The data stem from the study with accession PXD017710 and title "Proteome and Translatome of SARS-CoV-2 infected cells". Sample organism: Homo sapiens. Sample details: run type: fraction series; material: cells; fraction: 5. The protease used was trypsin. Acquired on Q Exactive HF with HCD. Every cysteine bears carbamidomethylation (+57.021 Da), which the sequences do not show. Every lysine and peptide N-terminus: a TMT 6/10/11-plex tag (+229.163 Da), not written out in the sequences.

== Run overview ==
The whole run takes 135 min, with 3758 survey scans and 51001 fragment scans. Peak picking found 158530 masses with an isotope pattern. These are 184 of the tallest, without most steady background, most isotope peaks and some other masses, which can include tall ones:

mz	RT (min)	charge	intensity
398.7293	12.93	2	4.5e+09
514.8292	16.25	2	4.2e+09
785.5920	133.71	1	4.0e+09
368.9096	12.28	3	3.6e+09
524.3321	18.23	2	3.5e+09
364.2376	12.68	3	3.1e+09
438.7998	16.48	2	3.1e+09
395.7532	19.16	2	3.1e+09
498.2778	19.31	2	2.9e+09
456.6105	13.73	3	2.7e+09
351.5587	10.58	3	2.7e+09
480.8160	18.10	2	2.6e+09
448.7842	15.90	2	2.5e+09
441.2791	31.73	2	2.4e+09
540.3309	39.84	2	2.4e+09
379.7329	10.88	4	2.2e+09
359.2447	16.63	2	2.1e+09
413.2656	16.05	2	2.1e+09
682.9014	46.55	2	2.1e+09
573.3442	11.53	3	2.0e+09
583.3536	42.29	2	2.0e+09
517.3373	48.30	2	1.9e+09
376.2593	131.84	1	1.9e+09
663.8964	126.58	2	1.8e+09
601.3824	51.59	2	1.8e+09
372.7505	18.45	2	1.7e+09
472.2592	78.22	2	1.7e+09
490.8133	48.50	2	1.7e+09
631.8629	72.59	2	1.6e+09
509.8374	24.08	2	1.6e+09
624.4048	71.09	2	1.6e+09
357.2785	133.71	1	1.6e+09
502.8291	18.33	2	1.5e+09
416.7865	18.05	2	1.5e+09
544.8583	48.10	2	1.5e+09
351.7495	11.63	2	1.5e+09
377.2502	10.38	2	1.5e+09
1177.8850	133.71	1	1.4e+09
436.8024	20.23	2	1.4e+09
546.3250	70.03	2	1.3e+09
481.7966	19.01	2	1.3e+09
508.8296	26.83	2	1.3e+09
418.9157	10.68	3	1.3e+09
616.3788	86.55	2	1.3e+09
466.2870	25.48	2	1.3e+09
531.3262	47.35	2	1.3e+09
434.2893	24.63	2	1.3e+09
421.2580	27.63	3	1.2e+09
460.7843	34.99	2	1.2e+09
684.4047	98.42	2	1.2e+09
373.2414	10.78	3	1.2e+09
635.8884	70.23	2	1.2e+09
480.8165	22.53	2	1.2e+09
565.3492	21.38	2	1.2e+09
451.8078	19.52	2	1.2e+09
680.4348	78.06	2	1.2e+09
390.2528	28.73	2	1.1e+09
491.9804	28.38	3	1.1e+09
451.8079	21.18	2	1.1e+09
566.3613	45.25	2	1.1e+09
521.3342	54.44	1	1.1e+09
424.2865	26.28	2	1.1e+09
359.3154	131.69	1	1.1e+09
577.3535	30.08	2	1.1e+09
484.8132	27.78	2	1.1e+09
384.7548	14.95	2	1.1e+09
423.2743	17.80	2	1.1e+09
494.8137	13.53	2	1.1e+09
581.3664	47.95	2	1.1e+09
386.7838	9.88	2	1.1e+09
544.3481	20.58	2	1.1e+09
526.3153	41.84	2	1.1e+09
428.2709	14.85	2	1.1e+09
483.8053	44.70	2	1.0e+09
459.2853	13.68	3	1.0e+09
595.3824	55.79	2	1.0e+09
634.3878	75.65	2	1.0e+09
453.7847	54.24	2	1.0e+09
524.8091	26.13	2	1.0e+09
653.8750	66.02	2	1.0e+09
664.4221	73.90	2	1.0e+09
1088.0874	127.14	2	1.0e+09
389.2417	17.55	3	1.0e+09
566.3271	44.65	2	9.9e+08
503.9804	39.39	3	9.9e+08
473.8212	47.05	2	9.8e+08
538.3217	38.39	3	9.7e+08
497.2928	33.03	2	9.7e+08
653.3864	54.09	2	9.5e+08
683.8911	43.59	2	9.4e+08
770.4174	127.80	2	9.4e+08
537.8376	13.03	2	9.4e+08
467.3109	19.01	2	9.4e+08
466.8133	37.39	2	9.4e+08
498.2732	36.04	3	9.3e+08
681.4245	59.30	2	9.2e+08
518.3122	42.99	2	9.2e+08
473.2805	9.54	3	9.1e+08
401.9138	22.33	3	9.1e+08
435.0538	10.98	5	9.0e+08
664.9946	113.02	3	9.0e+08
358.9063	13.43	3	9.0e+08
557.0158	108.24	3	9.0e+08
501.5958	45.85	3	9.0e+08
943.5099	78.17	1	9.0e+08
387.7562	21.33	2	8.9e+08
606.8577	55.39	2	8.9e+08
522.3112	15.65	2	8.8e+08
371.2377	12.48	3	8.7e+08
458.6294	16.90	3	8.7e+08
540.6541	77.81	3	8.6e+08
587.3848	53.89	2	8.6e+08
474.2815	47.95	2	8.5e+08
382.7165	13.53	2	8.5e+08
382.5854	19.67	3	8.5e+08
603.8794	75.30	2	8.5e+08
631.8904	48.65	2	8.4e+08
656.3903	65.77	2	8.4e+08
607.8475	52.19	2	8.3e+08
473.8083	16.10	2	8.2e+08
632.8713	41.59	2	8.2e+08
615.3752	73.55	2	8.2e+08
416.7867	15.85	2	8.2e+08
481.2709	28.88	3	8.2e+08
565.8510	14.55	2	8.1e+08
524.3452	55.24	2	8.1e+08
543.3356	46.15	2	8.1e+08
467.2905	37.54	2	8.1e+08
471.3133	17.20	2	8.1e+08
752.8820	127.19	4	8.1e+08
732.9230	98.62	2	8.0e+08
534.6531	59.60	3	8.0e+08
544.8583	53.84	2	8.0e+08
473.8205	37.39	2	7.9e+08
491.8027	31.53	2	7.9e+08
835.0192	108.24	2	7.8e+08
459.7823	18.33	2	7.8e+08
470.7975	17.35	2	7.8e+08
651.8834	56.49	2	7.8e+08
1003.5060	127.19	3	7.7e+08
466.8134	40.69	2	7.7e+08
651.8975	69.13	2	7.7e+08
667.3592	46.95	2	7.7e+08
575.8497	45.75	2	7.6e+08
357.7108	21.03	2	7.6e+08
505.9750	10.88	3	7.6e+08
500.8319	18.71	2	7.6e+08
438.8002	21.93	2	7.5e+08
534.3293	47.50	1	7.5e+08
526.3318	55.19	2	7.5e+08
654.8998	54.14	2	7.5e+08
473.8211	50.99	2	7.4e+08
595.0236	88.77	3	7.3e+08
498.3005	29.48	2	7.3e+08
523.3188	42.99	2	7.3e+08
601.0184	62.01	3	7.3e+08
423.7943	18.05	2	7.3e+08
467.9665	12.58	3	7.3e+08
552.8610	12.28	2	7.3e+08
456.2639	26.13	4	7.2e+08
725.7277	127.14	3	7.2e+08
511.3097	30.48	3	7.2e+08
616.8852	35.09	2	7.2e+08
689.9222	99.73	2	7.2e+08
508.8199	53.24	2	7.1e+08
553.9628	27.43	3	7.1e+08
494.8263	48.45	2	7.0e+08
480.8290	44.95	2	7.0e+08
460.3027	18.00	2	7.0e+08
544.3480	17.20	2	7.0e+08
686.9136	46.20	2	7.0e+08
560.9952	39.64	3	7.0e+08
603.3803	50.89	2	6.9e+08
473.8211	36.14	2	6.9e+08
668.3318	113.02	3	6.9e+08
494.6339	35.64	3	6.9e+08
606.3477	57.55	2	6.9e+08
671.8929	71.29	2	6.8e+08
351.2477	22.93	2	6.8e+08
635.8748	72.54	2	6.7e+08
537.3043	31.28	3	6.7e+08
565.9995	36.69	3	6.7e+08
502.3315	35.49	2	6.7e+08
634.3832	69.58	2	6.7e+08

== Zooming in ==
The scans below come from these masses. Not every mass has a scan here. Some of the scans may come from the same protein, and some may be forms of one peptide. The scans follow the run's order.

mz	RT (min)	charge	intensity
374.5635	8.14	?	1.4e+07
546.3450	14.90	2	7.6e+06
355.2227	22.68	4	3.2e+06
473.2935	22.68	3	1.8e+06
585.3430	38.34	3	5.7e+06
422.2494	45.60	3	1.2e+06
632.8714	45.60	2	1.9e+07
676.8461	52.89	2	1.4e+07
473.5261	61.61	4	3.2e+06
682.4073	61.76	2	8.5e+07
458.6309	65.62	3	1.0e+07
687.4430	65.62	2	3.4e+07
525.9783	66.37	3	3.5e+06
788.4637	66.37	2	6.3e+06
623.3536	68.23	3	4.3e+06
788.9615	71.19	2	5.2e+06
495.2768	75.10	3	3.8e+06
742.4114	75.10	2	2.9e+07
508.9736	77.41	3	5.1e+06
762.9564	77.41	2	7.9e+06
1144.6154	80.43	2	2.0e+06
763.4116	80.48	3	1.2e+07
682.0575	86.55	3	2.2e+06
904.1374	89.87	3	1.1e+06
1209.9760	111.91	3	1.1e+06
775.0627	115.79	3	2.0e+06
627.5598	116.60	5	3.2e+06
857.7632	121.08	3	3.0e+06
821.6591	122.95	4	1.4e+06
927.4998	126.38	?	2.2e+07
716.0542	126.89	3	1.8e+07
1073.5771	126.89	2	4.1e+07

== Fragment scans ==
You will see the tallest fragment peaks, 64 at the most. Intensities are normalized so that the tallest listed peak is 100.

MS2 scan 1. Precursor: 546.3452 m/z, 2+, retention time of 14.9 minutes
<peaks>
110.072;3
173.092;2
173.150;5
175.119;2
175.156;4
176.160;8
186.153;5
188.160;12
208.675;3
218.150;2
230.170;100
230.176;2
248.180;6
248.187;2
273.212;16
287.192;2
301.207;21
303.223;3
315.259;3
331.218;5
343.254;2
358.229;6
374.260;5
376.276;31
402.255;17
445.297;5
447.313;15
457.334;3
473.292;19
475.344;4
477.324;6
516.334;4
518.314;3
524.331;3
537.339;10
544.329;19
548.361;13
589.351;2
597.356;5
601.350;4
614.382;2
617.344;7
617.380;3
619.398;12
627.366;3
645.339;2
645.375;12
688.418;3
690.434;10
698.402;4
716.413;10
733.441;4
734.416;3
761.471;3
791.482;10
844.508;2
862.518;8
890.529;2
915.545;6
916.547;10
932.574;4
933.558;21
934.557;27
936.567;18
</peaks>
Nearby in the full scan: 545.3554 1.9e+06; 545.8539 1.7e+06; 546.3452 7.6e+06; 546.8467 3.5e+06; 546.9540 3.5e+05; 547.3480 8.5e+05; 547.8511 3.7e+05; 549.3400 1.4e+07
Marked peaks: 376.276 y1 | 447.313 y2 | 548.361 y3 | 619.398 y4 | 690.434 y5 | 791.482 y6 | 301.207 b1 | 402.255 b2 | 473.292 b3 | 544.329 b4 | 645.375 b5 | 716.413 b6 | 627.366 b5-H2O | 698.402 b6-H2O | 273.212 a1 | 374.260 a2 | 445.297 a3 | 516.334 a4 | 617.380 a5 | 688.418 a6 | 537.339 precursor-H2O^2 | 173.092 int. TA | 230.170 intact tag
Possible identities:
* ATAATAK: 0.99
Protein: Nucleolar MIF4G domain-containing protein 1 (NOM1, Q5C9Z4)

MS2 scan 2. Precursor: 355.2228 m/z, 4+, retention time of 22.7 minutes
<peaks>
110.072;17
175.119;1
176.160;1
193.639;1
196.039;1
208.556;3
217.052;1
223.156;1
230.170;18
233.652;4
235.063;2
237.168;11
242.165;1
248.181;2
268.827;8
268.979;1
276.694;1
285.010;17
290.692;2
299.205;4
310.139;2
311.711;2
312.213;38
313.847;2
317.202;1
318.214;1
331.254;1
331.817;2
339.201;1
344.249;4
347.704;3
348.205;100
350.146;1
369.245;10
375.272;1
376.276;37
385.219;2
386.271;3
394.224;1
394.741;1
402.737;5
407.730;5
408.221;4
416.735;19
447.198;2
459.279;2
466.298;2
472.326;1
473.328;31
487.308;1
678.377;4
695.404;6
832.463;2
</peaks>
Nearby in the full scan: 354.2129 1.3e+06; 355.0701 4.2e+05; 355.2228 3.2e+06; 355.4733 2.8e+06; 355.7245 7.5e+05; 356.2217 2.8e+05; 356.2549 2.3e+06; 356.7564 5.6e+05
Marked peaks: 376.276 y1 | 473.328 y2 | 237.168 y2^2 | 386.271 b1 | 193.639 b1^2 | 242.165 b2^2 | 290.692 b3^2 | 695.404 b4 | 348.205 b4^2 | 832.463 b5 | 416.735 b5^2 | 466.298 b2-NH3 | 233.652 b2-NH3^2 | 678.377 b4-NH3 | 339.201 b4-H2O^2 | 407.730 b5-H2O^2 | 408.221 b5-NH3^2 | 310.139 int. PPD | 350.146 int. PDH | 447.198 int. PPDH | 110.072 imm(H) | 230.170 intact tag
Possible identities:
* RPPDHIPK: 0.99
Protein: Afadin (AFDN, P55196)

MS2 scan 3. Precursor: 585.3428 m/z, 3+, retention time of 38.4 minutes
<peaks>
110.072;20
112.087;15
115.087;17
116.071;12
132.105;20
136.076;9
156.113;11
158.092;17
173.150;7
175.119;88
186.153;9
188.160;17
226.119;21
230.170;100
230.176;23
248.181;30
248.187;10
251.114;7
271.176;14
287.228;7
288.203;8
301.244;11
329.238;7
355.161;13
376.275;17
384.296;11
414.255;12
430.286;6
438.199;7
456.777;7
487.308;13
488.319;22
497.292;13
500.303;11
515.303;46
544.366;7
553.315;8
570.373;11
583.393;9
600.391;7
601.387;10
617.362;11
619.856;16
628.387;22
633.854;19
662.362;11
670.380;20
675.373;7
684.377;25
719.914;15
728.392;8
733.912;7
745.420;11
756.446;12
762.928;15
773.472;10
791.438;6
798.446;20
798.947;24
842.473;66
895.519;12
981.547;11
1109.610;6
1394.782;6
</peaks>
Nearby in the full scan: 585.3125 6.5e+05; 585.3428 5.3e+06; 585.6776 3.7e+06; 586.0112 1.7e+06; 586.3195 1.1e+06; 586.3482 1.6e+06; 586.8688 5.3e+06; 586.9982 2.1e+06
Marked peaks: 175.119 y1 | 288.203 y2 | 488.319 y4 | 617.362 y5 | 745.420 y6 | 842.473 y7 | 414.255 b2 | 515.303 b3 | 628.387 b4 | 756.446 b5 | 456.777 b6^2 | 633.854 b9^2 | 684.377 b10^2 | 733.912 b11^2 | 158.092 y1-NH3 | 271.176 y2-NH3 | 728.392 y6-NH3 | 981.547 y8-NH3 | 1109.610 y9-NH3 | 497.292 b3-H2O | 895.519 b6-NH3 | 675.373 b10-H2O^2 | 487.308 a3 | 600.391 a4 | 226.119 int. PQ | 355.161 int. PQE | 112.087 imm(R-NH3) | 230.170 intact tag
Possible identities:
* PSTLQRPQETVIR: 0.99
Protein: Afadin (AFDN, P55196)

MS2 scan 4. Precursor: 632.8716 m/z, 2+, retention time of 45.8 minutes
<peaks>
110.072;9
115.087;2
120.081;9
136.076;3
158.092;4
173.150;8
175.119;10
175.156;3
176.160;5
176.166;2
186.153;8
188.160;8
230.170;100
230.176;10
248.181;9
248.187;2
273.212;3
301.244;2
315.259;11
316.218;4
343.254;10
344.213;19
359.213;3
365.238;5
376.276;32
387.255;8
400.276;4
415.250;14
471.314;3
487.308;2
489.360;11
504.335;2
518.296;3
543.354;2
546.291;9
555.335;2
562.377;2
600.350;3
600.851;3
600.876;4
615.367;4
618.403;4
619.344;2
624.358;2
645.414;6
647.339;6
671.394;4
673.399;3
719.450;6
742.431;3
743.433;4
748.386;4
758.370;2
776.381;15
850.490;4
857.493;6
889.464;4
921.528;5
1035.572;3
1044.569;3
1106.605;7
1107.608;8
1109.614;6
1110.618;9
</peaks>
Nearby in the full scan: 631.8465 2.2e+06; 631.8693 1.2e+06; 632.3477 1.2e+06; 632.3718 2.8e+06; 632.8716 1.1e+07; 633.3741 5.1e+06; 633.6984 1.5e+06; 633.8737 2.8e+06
Marked peaks: 376.276 y1 | 489.360 y2 | 618.403 y3 | 719.450 y4 | 850.490 y5 | 921.528 y6 | 344.213 b1 | 415.250 b2 | 546.291 b3 | 647.339 b4 | 776.381 b5 | 889.464 b6 | 758.370 b5-H2O | 316.218 a1 | 387.255 a2 | 518.296 a3 | 619.344 a4 | 748.386 a5 | 624.358 precursor-NH3^2 | 230.170 intact tag
Possible identities:
* NAMTELK: 0.99
Protein: Ceramide transfer protein (CERT1, Q9Y5P4)

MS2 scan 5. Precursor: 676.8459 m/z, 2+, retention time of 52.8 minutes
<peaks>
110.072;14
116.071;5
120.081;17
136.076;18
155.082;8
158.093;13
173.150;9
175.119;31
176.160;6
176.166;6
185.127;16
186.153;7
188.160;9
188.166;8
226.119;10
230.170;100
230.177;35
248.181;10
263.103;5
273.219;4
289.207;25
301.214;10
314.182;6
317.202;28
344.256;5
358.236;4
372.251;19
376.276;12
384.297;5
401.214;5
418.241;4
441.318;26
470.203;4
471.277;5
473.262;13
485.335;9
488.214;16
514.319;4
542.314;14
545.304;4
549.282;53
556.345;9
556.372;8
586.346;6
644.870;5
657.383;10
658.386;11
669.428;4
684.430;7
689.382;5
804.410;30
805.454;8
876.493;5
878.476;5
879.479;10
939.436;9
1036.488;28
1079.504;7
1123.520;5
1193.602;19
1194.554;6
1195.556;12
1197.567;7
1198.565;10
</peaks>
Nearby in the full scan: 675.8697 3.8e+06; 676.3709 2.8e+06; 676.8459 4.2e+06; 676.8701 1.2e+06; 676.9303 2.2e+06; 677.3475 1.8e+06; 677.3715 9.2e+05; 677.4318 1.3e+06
Marked peaks: 175.119 y1 | 418.241 y4 | 549.282 y5 | 939.436 y9 | 1036.488 y10 | 317.202 b1 | 471.277 b3 | 542.314 b4 | 689.382 b5 | 804.410 b6 | 1079.504 b9 | 158.093 y1-NH3 | 314.182 y3-NH3 | 401.214 y4-NH3 | 289.207 a1 | 514.319 a4 | 226.119 int. PGA | 488.214 int. PGAFD | 120.081 imm(F) | 230.170 intact tag
Possible identities:
* SPGAFDMSGVR: 0.99
Protein: Epsin-1 (EPN1, Q9Y6I3)

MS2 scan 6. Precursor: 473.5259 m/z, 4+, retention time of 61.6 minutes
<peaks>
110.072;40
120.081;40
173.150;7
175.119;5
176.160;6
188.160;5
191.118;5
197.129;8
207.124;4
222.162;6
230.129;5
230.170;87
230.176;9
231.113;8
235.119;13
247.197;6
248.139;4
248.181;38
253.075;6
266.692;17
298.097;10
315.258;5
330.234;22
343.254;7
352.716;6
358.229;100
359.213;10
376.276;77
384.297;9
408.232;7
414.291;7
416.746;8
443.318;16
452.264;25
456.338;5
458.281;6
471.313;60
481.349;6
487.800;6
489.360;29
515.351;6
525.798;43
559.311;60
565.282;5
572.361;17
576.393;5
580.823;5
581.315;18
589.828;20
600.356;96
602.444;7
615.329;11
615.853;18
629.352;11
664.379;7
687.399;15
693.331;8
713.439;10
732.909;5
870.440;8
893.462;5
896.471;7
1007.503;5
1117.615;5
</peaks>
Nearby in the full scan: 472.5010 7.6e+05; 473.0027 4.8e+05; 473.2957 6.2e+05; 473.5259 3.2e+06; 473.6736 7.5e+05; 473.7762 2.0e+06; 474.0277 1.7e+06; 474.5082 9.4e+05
Marked peaks: 376.276 y1 | 266.692 y2^2 | 352.716 y4^2 | 416.746 y5^2 | 452.264 y6^2 | 525.798 y7^2 | 589.828 y8^2 | 358.229 b1 | 471.313 b2 | 600.356 b3 | 713.439 b4 | 515.351 y2-NH3 | 687.399 y4-NH3 | 408.232 y5-NH3^2 | 580.823 y8-H2O^2 | 581.315 y8-NH3^2 | 330.234 a1 | 443.318 a2 | 572.361 a3 | 120.081 imm(F) | 230.170 intact tag
Possible identities:
* QIEIQFAQGDRK: 0.99
Protein: Serine/arginine-rich splicing factor 10 (SRSF10, O75494) (or a close relative)

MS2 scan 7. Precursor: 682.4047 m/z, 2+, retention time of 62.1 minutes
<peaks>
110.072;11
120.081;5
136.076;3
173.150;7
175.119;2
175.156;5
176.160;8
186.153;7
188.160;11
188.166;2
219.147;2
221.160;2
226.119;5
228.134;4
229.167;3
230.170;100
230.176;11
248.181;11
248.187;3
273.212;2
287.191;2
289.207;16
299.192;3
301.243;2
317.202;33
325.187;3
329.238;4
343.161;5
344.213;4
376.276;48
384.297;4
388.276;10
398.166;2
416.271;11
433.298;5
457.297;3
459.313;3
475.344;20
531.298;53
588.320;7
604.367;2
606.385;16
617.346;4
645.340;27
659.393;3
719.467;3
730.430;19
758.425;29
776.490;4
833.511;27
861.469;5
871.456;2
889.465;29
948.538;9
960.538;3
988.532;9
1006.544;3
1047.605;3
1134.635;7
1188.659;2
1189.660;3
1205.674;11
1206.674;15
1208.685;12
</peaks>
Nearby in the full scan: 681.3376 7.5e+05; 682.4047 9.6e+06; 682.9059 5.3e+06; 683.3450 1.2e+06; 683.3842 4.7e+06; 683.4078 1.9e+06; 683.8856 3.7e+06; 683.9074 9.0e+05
Marked peaks: 376.276 y1 | 475.344 y2 | 606.385 y3 | 719.467 y4 | 776.490 y5 | 833.511 y6 | 948.538 y7 | 1047.605 y8 | 317.202 b1 | 416.271 b2 | 531.298 b3 | 588.320 b4 | 645.340 b5 | 758.425 b6 | 889.465 b7 | 988.532 b8 | 871.456 b7-H2O | 289.207 a1 | 388.276 a2 | 617.346 a5 | 730.430 a6 | 861.469 a7 | 960.538 a8 | 228.134 int. GGL | 343.161 int. DGGL | 230.170 intact tag
Possible identities:
* SVDGGLMVK: 0.99
Protein: Afadin (AFDN, P55196)

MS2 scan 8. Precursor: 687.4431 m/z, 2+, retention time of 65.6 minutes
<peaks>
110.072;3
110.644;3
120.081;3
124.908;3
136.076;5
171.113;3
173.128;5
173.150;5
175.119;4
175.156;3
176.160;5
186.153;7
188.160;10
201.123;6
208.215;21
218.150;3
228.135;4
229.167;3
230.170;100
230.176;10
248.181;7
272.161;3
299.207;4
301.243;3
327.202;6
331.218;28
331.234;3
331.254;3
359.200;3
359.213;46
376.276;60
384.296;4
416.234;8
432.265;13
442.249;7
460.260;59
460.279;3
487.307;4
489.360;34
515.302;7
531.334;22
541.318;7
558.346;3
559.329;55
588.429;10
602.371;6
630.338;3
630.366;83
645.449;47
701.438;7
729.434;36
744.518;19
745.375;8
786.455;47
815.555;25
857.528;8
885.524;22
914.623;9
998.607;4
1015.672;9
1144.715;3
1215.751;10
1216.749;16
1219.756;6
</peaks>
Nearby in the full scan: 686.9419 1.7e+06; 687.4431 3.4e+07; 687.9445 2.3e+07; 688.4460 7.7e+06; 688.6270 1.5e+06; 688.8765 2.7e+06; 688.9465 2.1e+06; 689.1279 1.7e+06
Marked peaks: 376.276 y1 | 489.360 y2 | 588.429 y3 | 645.449 y4 | 815.555 y6 | 1015.672 y8 | 359.213 b1 | 559.329 b3 | 729.434 b5 | 786.455 b6 | 885.524 b7 | 998.607 b8 | 541.318 b3-H2O | 331.218 a1 | 531.334 a3 | 701.438 a5 | 857.528 a7 | 171.113 int. LG | 173.128 int. SI-CO | 201.123 int. SI | 228.135 int. LGG | 327.202 int. LGGV | 230.170 intact tag
Possible identities:
* ESILGGVLK: 0.99
Protein: Dedicator of cytokinesis protein 7 (DOCK7, Q96N67)

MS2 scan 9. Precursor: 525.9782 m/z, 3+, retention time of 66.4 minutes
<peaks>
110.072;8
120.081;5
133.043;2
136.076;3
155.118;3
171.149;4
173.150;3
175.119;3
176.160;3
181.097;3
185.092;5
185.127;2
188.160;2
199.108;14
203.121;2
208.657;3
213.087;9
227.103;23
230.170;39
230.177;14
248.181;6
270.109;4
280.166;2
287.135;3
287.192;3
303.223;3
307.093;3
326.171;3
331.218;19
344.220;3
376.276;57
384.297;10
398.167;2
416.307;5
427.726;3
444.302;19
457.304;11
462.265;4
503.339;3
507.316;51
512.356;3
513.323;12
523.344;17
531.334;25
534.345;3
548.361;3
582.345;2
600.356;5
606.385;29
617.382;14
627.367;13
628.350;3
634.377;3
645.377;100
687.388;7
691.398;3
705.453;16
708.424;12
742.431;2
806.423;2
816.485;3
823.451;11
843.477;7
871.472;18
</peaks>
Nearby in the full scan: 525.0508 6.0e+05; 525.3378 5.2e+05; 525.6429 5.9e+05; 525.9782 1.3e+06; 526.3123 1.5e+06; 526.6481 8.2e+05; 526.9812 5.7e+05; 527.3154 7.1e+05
Marked peaks: 376.276 y1 | 507.316 y2 | 606.385 y3 | 705.453 y4 | 331.218 b1 | 444.302 b2 | 531.334 b3 | 645.377 b4 | 742.431 b5 | 871.472 b6 | 816.485 y5-H2O | 513.323 b3-H2O | 627.367 b4-H2O | 628.350 b4-NH3 | 303.223 a1 | 416.307 a2 | 503.339 a3 | 617.382 a4 | 843.477 a6 | 199.108 int. PE-CO | 227.103 int. PE | 326.171 int. PEV | 230.170 intact tag
Possible identities:
* TISNPEVVMK: 0.99
Protein: Afadin (AFDN, P55196)

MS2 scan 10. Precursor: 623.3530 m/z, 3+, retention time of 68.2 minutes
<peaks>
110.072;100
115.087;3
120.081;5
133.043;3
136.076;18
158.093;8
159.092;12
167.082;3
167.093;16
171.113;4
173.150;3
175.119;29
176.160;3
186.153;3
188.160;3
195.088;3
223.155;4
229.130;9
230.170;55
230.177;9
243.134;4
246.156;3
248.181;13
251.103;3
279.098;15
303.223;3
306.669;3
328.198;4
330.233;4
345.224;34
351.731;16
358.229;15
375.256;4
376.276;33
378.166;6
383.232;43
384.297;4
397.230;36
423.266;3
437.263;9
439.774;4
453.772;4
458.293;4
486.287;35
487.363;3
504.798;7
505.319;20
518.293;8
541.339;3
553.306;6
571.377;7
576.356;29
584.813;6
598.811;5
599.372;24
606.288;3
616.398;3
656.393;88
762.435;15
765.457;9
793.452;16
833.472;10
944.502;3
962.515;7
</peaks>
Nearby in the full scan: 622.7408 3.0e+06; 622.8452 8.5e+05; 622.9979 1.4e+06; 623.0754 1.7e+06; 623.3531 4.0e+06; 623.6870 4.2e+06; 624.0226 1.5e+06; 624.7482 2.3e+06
Marked peaks: 376.276 y1 | 505.319 y2 | 576.356 y3 | 762.435 y4 | 833.472 y5 | 962.515 y6 | 358.229 b1 | 486.287 b2 | 599.372 b3 | 656.393 b4 | 793.452 b5 | 397.230 b5^2 | 453.772 b6^2 | 518.293 b7^2 | 944.502 y6-H2O | 330.233 a1 | 458.293 a2 | 571.377 a3 | 765.457 a5 | 167.093 int. GH-CO | 171.113 int. LG | 195.088 int. GH | 243.134 int. IE | 110.072 imm(H) | 159.092 imm(W) | 230.170 intact tag
Possible identities:
* QQLGHIEAWAEK: 0.99
Protein: Afadin (AFDN, P55196)

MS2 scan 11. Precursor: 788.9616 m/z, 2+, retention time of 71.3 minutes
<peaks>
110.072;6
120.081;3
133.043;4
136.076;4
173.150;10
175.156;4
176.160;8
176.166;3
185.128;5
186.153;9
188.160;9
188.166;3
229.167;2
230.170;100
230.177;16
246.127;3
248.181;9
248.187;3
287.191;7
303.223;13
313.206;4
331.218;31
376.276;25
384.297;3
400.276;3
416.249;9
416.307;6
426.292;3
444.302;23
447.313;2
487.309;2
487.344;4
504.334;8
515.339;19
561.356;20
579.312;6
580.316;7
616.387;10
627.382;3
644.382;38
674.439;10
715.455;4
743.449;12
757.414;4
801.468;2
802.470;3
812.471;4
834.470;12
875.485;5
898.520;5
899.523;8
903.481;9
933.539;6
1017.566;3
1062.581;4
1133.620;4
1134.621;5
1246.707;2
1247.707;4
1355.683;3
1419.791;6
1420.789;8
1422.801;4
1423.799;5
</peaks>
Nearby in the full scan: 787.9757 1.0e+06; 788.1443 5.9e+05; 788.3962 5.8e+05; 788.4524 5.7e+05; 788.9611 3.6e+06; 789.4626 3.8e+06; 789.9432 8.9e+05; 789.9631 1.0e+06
Marked peaks: 376.276 y1 | 504.334 y2 | 561.356 y3 | 674.439 y4 | 834.470 y5 | 933.539 y6 | 1062.581 y7 | 1133.620 y8 | 1246.707 y9 | 331.218 b1 | 444.302 b2 | 515.339 b3 | 644.382 b4 | 743.449 b5 | 903.481 b6 | 487.309 y2-NH3 | 426.292 b2-H2O | 303.223 a1 | 416.307 a2 | 487.344 a3 | 616.387 a4 | 715.455 a5 | 875.485 a6 | 185.128 int. LA | 133.043 imm(C(cam)) | 230.170 intact tag | 1134.621 y8+i
Possible identities:
* TLAEVCLGQK: 0.99
Protein: Desmoglein-2 (DSG2, Q14126)

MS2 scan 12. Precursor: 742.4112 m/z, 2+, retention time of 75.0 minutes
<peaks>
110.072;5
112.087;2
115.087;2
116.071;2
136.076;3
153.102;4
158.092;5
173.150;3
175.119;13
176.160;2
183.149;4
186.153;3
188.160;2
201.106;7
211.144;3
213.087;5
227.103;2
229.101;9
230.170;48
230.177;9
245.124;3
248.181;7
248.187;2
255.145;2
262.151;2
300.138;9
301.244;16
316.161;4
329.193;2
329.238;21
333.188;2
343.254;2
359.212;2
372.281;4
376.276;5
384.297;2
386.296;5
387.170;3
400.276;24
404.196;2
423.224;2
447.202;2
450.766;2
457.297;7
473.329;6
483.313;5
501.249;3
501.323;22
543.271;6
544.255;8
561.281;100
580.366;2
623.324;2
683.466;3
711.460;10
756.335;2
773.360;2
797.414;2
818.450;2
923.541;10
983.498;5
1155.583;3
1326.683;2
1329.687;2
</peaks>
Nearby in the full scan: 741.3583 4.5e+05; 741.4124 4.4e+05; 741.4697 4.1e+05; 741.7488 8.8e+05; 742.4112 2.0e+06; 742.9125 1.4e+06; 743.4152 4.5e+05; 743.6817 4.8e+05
Marked peaks: 175.119 y1 | 262.151 y2 | 333.188 y3 | 561.281 y5 | 773.360 y7 | 983.498 y9 | 1155.583 y11 | 329.238 b1 | 400.276 b2 | 501.323 b3 | 711.460 b5 | 923.541 b7 | 158.092 y1-NH3 | 245.124 y2-NH3 | 316.161 y3-NH3 | 447.202 y4-NH3 | 543.271 y5-H2O | 544.255 y5-NH3 | 756.335 y7-NH3 | 483.313 b3-H2O | 580.366 b4-H2O | 301.244 a1 | 372.281 a2 | 473.329 a3 | 683.466 a5 | 183.149 int. PL-CO | 201.106 int. PM-CO | 211.144 int. PL | 213.087 int. PD | 229.101 int. PM | 300.138 int. PMA | 387.170 int. PMAS | 423.224 int. PLPD | 112.087 imm(R-NH3) | 230.170 intact tag
Possible identities:
* VATPLPDPMASR: 0.99
Protein: Desmoglein-2 (DSG2, Q14126)

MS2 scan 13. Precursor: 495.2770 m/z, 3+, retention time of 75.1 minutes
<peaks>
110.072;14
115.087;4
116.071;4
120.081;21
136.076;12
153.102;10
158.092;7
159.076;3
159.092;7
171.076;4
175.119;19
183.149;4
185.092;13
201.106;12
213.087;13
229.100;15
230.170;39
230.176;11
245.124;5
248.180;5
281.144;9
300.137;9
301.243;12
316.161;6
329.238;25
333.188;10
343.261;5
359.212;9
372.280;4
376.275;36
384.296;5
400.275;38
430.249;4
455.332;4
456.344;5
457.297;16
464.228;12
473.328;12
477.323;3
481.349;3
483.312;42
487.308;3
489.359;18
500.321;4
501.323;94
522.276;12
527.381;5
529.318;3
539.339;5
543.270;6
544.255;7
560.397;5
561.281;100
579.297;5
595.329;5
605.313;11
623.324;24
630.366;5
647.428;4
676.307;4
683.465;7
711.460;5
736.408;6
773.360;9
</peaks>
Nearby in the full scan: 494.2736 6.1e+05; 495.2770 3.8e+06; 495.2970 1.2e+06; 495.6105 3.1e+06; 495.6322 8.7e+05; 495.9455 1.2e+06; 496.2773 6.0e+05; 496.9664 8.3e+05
Same neutral mass as scan 12, in a different charge state and at about the same time. Shared peaks include that scan's b1, b2, b3, b5, y1, y3, y5 and y7.
Marked peaks: 175.119 y1 | 333.188 y3 | 464.228 y4 | 561.281 y5 | 281.144 y5^2 | 676.307 y6 | 773.360 y7 | 329.238 b1 | 400.275 b2 | 501.323 b3 | 711.460 b5 | 158.092 y1-NH3 | 245.124 y2-NH3 | 316.161 y3-NH3 | 543.270 y5-H2O | 544.255 y5-NH3 | 483.312 b3-H2O | 301.243 a1 | 372.280 a2 | 473.328 a3 | 683.465 a5 | 159.076 int. AS | 185.092 int. PD-CO | 201.106 int. PM-CO | 213.087 int. PD | 229.100 int. PM | 300.137 int. PMA | 230.170 intact tag
Possible identities:
* VATPLPDPMASR: 0.99
Protein: Desmoglein-2 (DSG2, Q14126)

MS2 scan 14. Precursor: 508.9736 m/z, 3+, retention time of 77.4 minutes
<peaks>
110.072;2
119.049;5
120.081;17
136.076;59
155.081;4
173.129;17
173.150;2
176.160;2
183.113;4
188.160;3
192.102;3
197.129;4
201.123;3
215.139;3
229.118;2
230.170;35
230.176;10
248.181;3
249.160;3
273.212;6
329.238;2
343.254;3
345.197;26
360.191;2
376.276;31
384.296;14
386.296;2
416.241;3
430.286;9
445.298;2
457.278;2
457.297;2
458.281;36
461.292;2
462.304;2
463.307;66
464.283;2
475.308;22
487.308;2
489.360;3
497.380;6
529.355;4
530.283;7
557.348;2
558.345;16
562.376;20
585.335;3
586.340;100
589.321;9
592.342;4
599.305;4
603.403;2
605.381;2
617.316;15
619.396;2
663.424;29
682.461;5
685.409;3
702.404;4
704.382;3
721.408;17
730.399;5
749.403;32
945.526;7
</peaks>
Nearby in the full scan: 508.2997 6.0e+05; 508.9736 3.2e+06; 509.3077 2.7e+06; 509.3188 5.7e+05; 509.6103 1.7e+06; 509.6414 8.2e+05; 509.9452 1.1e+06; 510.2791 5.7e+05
Marked peaks: 376.276 y1 | 463.307 y2 | 562.376 y3 | 663.424 y4 | 345.197 b1 | 458.281 b2 | 586.340 b3 | 749.403 b4 | 445.298 y2-H2O | 945.526 b6-H2O | 430.286 a2 | 558.345 a3 | 721.408 a4 | 173.129 int. TV-CO | 183.113 int. TV-H2O | 197.129 int. IT-H2O | 201.123 int. TV | 215.139 int. IT | 136.076 imm(Y) | 230.170 intact tag
Possible identities:
* DLQYITVSK: 0.99
Protein: Afadin (AFDN, P55196)

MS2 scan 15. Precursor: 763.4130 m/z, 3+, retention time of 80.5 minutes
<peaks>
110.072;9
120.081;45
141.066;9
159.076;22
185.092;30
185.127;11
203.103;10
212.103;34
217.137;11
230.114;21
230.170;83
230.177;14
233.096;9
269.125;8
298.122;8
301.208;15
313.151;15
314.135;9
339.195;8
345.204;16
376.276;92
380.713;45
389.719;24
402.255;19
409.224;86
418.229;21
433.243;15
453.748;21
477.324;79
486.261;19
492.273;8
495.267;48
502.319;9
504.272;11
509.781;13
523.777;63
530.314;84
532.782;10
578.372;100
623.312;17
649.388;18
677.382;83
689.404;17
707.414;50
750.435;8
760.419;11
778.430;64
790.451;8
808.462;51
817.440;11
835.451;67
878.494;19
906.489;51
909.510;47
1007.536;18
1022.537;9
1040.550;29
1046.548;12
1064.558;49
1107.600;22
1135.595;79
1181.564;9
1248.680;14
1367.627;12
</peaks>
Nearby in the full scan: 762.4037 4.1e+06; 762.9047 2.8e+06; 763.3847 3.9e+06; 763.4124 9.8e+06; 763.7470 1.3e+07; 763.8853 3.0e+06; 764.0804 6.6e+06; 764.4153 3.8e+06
Marked peaks: 376.276 y1 | 477.324 y2 | 578.372 y3 | 707.414 y4 | 808.462 y5 | 909.510 y6 | 1040.550 y7 | 301.208 b1 | 402.255 b2 | 530.314 b3 | 677.382 b4 | 778.430 b5 | 835.451 b6 | 906.489 b7 | 1007.536 b8 | 1064.558 b9 | 1135.595 b10 | 1248.680 b11 | 689.404 y4-H2O | 345.204 y4-H2O^2 | 790.451 y5-H2O | 1022.537 y7-H2O | 760.419 b5-H2O | 817.440 b6-H2O | 1046.548 b9-H2O | 502.319 a3 | 649.388 a4 | 750.435 a5 | 878.494 a7 | 1107.600 a10 | 141.066 int. TG-H2O | 159.076 int. TG | 185.092 int. TT-H2O | 185.127 int. AI | 203.103 int. TT | 212.103 int. TQ-H2O | 230.114 int. TQ | 233.096 int. MT | 120.081 imm(F) | 230.170 intact tag
Possible identities:
* ATQFTGATGAIMTTETTK: 0.99
Protein: Desmoglein-2 (DSG2, Q14126)

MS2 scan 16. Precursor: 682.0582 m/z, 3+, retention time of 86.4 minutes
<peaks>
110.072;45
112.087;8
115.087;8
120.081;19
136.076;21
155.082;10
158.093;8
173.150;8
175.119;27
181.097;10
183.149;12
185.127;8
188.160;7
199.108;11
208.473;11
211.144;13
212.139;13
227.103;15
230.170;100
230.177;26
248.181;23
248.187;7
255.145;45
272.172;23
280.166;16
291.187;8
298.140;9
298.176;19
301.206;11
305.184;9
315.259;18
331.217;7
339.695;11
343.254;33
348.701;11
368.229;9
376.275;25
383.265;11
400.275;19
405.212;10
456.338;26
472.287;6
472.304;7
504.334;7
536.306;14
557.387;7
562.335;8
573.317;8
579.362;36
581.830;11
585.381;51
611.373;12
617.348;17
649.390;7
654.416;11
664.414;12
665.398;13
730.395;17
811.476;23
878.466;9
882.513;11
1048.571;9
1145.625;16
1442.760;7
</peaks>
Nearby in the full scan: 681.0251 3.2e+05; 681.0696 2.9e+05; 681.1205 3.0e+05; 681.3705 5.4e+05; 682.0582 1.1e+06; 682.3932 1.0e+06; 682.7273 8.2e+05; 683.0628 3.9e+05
Marked peaks: 175.119 y1 | 272.172 y2 | 579.362 y5 | 581.830 y10^2 | 617.348 y11^2 | 730.395 y13^2 | 343.254 b1 | 456.338 b2 | 585.381 b3 | 811.476 b5 | 882.513 b6 | 158.093 y1-NH3 | 255.145 y2-NH3 | 562.335 y5-NH3 | 878.466 y7-NH3 | 1048.571 y9-NH3 | 1145.625 y10-NH3 | 573.317 y10-NH3^2 | 1442.760 y13-NH3 | 315.259 a1 | 557.387 a3 | 155.082 int. PG | 183.149 int. PL-CO | 199.108 int. EP-CO | 211.144 int. PL | 227.103 int. EP | 298.140 int. PEA | 112.087 imm(R-NH3) | 230.170 intact tag
Possible identities:
* LLEPEAPGLCRPPLPR: 0.99
Protein: Afadin (AFDN, P55196)

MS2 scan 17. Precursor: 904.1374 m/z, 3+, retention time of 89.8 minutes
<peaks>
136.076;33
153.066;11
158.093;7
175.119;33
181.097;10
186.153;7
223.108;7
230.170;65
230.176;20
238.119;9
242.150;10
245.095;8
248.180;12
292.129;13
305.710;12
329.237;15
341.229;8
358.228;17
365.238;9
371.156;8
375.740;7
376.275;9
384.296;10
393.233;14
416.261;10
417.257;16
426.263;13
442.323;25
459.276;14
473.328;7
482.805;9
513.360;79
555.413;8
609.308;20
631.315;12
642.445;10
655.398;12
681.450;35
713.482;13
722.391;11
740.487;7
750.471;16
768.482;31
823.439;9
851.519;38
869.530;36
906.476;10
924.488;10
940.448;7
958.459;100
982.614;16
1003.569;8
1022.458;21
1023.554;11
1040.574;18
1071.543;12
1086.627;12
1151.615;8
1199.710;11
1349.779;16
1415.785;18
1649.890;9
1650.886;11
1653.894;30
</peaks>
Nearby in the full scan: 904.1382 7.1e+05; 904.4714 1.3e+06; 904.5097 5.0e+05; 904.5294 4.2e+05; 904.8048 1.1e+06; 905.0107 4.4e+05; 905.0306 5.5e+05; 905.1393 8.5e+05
Marked peaks: 175.119 y1 | 1022.458 y9 | 329.237 b1 | 442.323 b2 | 513.360 b3 | 681.450 b5 | 768.482 b6 | 869.530 b7 | 982.614 b8 | 158.093 y1-NH3 | 631.315 y6-CH4SO | 958.459 y9-CH4SO | 1071.543 y10-CH4SO | 750.471 b6-H2O | 851.519 b7-H2O | 740.487 a6 | 136.076 imm(Y) | 230.170 intact tag
Possible identities:
* VLAPASTLQSSYQIPTENSM(ox)TAR: 0.90
Protein: Desmoglein-2 (DSG2, Q14126)

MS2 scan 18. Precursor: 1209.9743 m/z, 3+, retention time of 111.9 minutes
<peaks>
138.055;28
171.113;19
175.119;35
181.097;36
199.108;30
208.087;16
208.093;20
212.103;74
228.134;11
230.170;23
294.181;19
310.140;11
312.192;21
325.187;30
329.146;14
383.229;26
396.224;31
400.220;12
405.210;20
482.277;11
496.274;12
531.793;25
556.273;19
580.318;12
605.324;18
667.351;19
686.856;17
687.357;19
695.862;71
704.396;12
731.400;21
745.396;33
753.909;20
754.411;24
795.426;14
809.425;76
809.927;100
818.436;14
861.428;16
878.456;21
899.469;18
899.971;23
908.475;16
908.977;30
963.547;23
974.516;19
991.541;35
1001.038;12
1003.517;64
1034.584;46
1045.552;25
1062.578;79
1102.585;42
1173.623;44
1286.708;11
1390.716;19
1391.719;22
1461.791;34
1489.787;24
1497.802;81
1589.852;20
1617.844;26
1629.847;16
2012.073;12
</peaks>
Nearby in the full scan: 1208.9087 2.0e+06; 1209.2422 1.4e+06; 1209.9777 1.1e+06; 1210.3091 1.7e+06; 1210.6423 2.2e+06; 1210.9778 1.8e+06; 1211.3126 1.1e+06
Marked peaks: 175.119 y1 | 405.210 y3 | 605.324 y5 | 704.396 y6 | 818.436 y7 | 1003.517 y9 | 1102.585 y10 | 1173.623 y11 | 1286.708 y12 | 1497.802 y14 | 878.456 b5 | 991.541 b6 | 496.274 b6^2 | 1062.578 b7 | 531.793 b7^2 | 580.318 b8^2 | 667.351 b10^2 | 1390.716 b11 | 695.862 b11^2 | 1489.787 b12 | 745.396 b12^2 | 1617.844 b13 | 809.425 b13^2 | 908.475 b15^2 | 861.428 b5-NH3 | 974.516 b6-NH3 | 1045.552 b7-NH3 | 686.856 b11-H2O^2 | 899.469 b15-H2O^2 | 899.971 b15-NH3^2 | 963.547 a6 | 1034.584 a7 | 1461.791 a12 | 1589.852 a13 | 171.113 int. AV | 181.097 int. PT-H2O | 199.108 int. PT | 212.103 int. PN | 228.134 int. VQ | 294.181 int. PTL-H2O | 312.192 int. PTL | 325.187 int. VQP | 329.146 int. PSSG | 383.229 int. PTLA | 396.224 int. PNIA | 556.273 int. PSSGVQ | 230.170 intact tag | 687.357 b11-H2O^2+i | 809.927 b13^2+i | 908.977 b15^2+i | 1391.719 b11+i
Possible identities:
* ERESFLAPSSGVQPTLAMPNIAVGQNVTVTER: 0.99
Protein: Desmoglein-2 (DSG2, Q14126)

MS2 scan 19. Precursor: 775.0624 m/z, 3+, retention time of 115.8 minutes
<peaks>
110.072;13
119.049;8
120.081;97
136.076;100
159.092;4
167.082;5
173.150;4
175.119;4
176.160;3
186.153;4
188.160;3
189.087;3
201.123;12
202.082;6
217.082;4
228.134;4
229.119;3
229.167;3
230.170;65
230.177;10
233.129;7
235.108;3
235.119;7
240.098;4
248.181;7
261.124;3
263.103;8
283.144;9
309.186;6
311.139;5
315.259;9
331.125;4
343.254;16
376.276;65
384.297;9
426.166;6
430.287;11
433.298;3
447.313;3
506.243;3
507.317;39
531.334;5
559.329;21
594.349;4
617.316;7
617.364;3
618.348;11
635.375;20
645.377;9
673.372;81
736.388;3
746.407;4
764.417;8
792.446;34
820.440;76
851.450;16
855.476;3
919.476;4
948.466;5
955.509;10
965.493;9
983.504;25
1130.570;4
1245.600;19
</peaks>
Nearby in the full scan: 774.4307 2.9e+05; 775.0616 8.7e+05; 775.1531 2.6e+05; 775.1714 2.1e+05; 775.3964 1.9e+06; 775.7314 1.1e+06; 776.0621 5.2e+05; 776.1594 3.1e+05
Marked peaks: 376.276 y1 | 507.317 y2 | 635.375 y3 | 764.417 y4 | 851.450 y5 | 965.493 y6 | 343.254 b1 | 430.287 b2 | 559.329 b3 | 673.372 b4 | 820.440 b5 | 983.504 b6 | 1130.570 b7 | 1245.600 b8 | 617.364 y3-H2O | 618.348 y3-NH3 | 746.407 y4-H2O | 948.466 y6-NH3 | 315.259 a1 | 531.334 a3 | 645.377 a4 | 792.446 a5 | 955.509 a6 | 189.087 int. SE-CO | 201.123 int. DL-CO | 202.082 int. NS | 217.082 int. SE | 228.134 int. LN | 229.119 int. DL | 235.108 int. FD-CO | 263.103 int. FD | 283.144 int. FY-CO | 311.139 int. FY | 331.125 int. SEN | 426.166 int. YFD | 120.081 imm(F) | 136.076 imm(Y) | 230.170 intact tag
Possible identities:
* ISENFYFDLNSEQMK: 0.99
Protein: Dedicator of cytokinesis protein 7 (DOCK7, Q96N67)

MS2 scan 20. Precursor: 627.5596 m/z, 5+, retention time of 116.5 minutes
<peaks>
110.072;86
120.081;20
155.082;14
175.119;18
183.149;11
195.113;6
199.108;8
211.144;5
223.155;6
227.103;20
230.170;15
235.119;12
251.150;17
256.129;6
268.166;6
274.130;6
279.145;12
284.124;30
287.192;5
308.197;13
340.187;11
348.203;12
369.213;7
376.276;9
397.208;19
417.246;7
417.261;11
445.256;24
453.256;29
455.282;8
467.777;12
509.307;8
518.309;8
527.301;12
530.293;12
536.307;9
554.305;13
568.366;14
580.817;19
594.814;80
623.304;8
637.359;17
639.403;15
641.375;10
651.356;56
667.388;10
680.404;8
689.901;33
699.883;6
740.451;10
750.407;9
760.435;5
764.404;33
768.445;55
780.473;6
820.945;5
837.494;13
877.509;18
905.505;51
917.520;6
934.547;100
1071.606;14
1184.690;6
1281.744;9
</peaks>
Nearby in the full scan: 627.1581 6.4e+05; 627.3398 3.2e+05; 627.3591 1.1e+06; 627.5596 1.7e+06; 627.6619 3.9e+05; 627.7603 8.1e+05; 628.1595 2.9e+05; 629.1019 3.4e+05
Marked peaks: 175.119 y1 | 417.246 y3 | 554.305 y4 | 667.388 y5 | 780.473 y6 | 837.494 y7 | 934.547 y8 | 467.777 y8^2 | 1071.606 y9 | 536.307 y9^2 | 1184.690 y10 | 1281.744 y11 | 641.375 y11^2 | 689.901 y12^2 | 287.192 b1 | 455.282 b3 | 568.366 b4 | 639.403 b5 | 768.445 b6 | 905.505 b7 | 453.256 b7^2 | 530.293 b9^2 | 594.814 b10^2 | 651.356 b11^2 | 699.883 b12^2 | 764.404 b13^2 | 820.945 b14^2 | 917.520 y8-NH3 | 527.301 y9-H2O^2 | 740.451 a6 | 877.509 a7 | 155.082 int. PG | 183.149 int. LP-CO | 195.113 int. PP | 199.108 int. PE-CO | 211.144 int. LP | 223.155 int. IH-CO | 227.103 int. PE | 235.119 int. HP | 251.150 int. IH | 268.166 int. PGL | 284.124 int. PGE | 308.197 int. LPP | 340.187 int. ELP | 348.203 int. PIH | 397.208 int. PGEL | 445.256 int. PPIH | 518.309 int. PGLLH | 623.304 int. PGELPE | 110.072 imm(H) | 230.170 intact tag
Possible identities:
* GPALAEHPGELPELLPPIHPGLLHLER picked at isotope +2: 0.99
Protein: Protein FAM83G (FAM83G, A6ND36)

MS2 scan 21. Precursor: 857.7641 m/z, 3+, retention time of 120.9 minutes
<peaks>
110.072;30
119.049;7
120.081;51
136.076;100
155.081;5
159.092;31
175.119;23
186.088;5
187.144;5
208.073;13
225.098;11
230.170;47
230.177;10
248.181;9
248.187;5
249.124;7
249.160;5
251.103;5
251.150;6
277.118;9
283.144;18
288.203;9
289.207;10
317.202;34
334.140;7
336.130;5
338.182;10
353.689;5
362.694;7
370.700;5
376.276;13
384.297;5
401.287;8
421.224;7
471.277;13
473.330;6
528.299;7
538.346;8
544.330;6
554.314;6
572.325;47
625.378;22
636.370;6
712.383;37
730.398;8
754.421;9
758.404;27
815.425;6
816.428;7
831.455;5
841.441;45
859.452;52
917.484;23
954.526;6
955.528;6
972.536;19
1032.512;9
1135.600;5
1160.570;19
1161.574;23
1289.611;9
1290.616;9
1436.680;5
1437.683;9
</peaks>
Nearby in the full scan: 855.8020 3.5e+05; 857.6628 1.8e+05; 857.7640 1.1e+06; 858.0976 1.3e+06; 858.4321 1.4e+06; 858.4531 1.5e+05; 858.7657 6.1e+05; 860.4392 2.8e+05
Marked peaks: 175.119 y1 | 288.203 y2 | 401.287 y3 | 538.346 y4 | 625.378 y5 | 754.421 y6 | 917.484 y7 | 1032.512 y8 | 1160.570 y10 | 1289.611 y11 | 1436.680 y12 | 317.202 b1 | 471.277 b3 | 572.325 b4 | 758.404 b5 | 859.452 b6 | 972.536 b7 | 1135.600 b8 | 554.314 b4-H2O | 841.441 b6-H2O | 954.526 b7-H2O | 289.207 a1 | 544.330 a4 | 831.455 a6 | 155.081 int. PG | 225.098 int. SH | 249.124 int. FE-CO | 251.150 int. HL | 277.118 int. FE | 334.140 int. FEG | 338.182 int. SHL | 110.072 imm(H) | 120.081 imm(F) | 136.076 imm(Y) | 159.092 imm(W) | 230.170 intact tag | 955.528 b7-H2O+i | 1161.574 y10+i | 1290.616 y11+i
Possible identities:
* SPGTWTIYFEGADYESHLLR: 0.99
Protein: Afadin (AFDN, P55196)

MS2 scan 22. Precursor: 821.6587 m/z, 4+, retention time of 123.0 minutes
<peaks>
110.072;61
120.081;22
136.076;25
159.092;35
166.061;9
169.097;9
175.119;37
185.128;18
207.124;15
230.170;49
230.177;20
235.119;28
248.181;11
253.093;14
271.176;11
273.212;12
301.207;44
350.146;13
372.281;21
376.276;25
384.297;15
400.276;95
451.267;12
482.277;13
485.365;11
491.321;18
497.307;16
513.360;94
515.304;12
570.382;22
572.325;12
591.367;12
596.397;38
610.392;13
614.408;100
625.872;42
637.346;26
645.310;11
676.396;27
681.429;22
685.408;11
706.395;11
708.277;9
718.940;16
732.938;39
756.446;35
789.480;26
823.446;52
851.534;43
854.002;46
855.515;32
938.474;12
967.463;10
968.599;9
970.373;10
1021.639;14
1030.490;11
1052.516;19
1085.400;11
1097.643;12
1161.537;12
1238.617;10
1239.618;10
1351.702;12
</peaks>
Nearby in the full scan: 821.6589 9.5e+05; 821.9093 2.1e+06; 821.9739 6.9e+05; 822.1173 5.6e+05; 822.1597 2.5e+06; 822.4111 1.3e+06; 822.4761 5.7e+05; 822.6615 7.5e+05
Marked peaks: 175.119 y1 | 451.267 y3 | 637.346 y4 | 823.446 y6 | 938.474 y7 | 1052.516 y8 | 1238.617 y10 | 1351.702 y11 | 301.207 b1 | 400.276 b2 | 513.360 b3 | 614.408 b4 | 482.277 b7^2 | 271.176 y2-NH3 | 596.397 b4-H2O | 273.212 a1 | 372.281 a2 | 485.365 a3 | 207.124 int. PH-CO | 235.119 int. PH | 253.093 int. HD | 350.146 int. PHD | 110.072 imm(H) | 120.081 imm(F) | 136.076 imm(Y) | 159.092 imm(W) | 230.170 intact tag | 1239.618 y10+i
Possible identities:
* AVITPHDFDECRFDISVNDSVWYLR: 0.99
Protein: Ceramide transfer protein (CERT1, Q9Y5P4)

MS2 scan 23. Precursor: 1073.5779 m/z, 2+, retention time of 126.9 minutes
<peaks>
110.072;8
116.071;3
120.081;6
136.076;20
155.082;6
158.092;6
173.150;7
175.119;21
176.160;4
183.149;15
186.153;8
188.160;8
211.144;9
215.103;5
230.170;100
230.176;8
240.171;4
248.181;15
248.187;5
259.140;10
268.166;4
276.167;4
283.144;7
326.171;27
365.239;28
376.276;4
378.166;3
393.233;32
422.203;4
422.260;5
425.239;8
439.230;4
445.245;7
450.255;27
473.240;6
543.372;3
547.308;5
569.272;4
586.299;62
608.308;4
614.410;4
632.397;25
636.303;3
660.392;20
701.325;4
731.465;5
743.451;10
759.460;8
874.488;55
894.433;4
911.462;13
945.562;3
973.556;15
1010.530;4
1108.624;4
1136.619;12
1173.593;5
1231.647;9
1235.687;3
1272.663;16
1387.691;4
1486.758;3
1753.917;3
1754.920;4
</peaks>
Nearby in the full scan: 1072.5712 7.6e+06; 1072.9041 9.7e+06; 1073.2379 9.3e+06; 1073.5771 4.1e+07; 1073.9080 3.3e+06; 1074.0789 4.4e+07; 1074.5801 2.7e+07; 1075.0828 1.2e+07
Marked peaks: 175.119 y1 | 276.167 y2 | 439.230 y3 | 586.299 y4 | 701.325 y5 | 911.462 y7 | 1010.530 y8 | 1173.593 y9 | 1272.663 y10 | 1387.691 y11 | 1486.758 y12 | 1753.917 y15 | 393.233 b1 | 450.255 b2 | 547.308 b3 | 660.392 b4 | 759.460 b5 | 874.488 b6 | 973.556 b7 | 1136.619 b8 | 1235.687 b9 | 158.092 y1-NH3 | 259.140 y2-NH3 | 422.203 y3-NH3 | 569.272 y4-NH3 | 894.433 y7-NH3 | 365.239 a1 | 422.260 a2 | 632.397 a4 | 731.465 a5 | 945.562 a7 | 1108.624 a8 | 155.082 int. GP | 183.149 int. PI-CO | 211.144 int. PI | 215.103 int. VD | 268.166 int. GPI | 326.171 int. PLD | 378.166 int. DVY | 425.239 int. PIVD | 473.240 int. PLDF | 636.303 int. PLDFY | 120.081 imm(F) | 136.076 imm(Y) | 230.170 intact tag | 1754.920 y15+i
Possible identities:
* YGPIVDVYVPLDFYTR: 0.99
Protein: Serine/arginine-rich splicing factor 10 (SRSF10, O75494)

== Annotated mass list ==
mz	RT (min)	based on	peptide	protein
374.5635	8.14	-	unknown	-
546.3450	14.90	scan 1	ATAATAK	NOM1
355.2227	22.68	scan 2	RPPDHIPK	AFDN
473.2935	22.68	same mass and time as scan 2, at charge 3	RPPDHIPK	AFDN
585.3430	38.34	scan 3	PSTLQRPQETVIR	AFDN
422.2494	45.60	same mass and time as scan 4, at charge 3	NAMTELK	CERT1
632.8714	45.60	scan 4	NAMTELK	CERT1
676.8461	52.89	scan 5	SPGAFDMSGVR	EPN1
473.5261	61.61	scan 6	QIEIQFAQGDRK	SRSF10 (or a close relative)
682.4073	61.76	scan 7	SVDGGLMVK	AFDN
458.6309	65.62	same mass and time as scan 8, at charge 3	ESILGGVLK	DOCK7
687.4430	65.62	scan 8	ESILGGVLK	DOCK7
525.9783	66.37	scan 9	TISNPEVVMK	AFDN
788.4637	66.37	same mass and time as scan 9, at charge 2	TISNPEVVMK	AFDN
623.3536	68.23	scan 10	QQLGHIEAWAEK	AFDN
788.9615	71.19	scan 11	TLAEVCLGQK	DSG2
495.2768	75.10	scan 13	VATPLPDPMASR	DSG2
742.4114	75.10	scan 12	VATPLPDPMASR	DSG2
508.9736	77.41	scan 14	DLQYITVSK	AFDN
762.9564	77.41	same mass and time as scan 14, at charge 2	DLQYITVSK	AFDN
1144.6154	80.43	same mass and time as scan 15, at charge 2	ATQFTGATGAIMTTETTK	DSG2
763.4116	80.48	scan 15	ATQFTGATGAIMTTETTK	DSG2
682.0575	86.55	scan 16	LLEPEAPGLCRPPLPR	AFDN
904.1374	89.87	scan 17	VLAPASTLQSSYQIPTENSM(ox)TAR	DSG2
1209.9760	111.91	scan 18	ERESFLAPSSGVQPTLAMPNIAVGQNVTVTER	DSG2
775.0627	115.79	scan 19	ISENFYFDLNSEQMK	DOCK7
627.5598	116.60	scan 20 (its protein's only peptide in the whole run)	GPALAEHPGELPELLPPIHPGLLHLER picked at isotope +2	FAM83G (rests on one peptide)
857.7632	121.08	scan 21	SPGTWTIYFEGADYESHLLR	AFDN
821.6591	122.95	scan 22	AVITPHDFDECRFDISVNDSVWYLR	CERT1
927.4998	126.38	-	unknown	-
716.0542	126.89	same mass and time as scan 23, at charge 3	YGPIVDVYVPLDFYTR	SRSF10
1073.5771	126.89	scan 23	YGPIVDVYVPLDFYTR	SRSF10

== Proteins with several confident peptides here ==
- Scans 2, 3, 7, 9, 10, 14, 16 and 21: 8 peptides of Afadin (AFDN, P55196). These scans cover residues 214-223, 346-353, 512-520, 821-832, 973-992, 1467-1479, 1494-1502 and 1675-1690 of its 1824 residues.
- Scans 4 and 22: 2 peptides of Ceramide transfer protein (CERT1, Q9Y5P4). These scans cover residues 74-98 and 293-299 of its 624 residues.
- Scans 6 and 23: 2 peptides of Serine/arginine-rich splicing factor 10 (SRSF10, O75494). These scans cover residues 33-48 and 80-91 of its 262 residues. 1 of the peptides could also come from a close relative.
- Scans 8 and 19: 2 peptides of Dedicator of cytokinesis protein 7 (DOCK7, Q96N67). These scans cover residues 296-310 and 1501-1509 of its 2140 residues.
- Scans 11, 12, 13, 15, 17 and 18: 5 peptides of Desmoglein-2 (DSG2, Q14126). These scans cover residues 729-746, 835-844, 920-931 and 1018-1072 of its 1118 residues.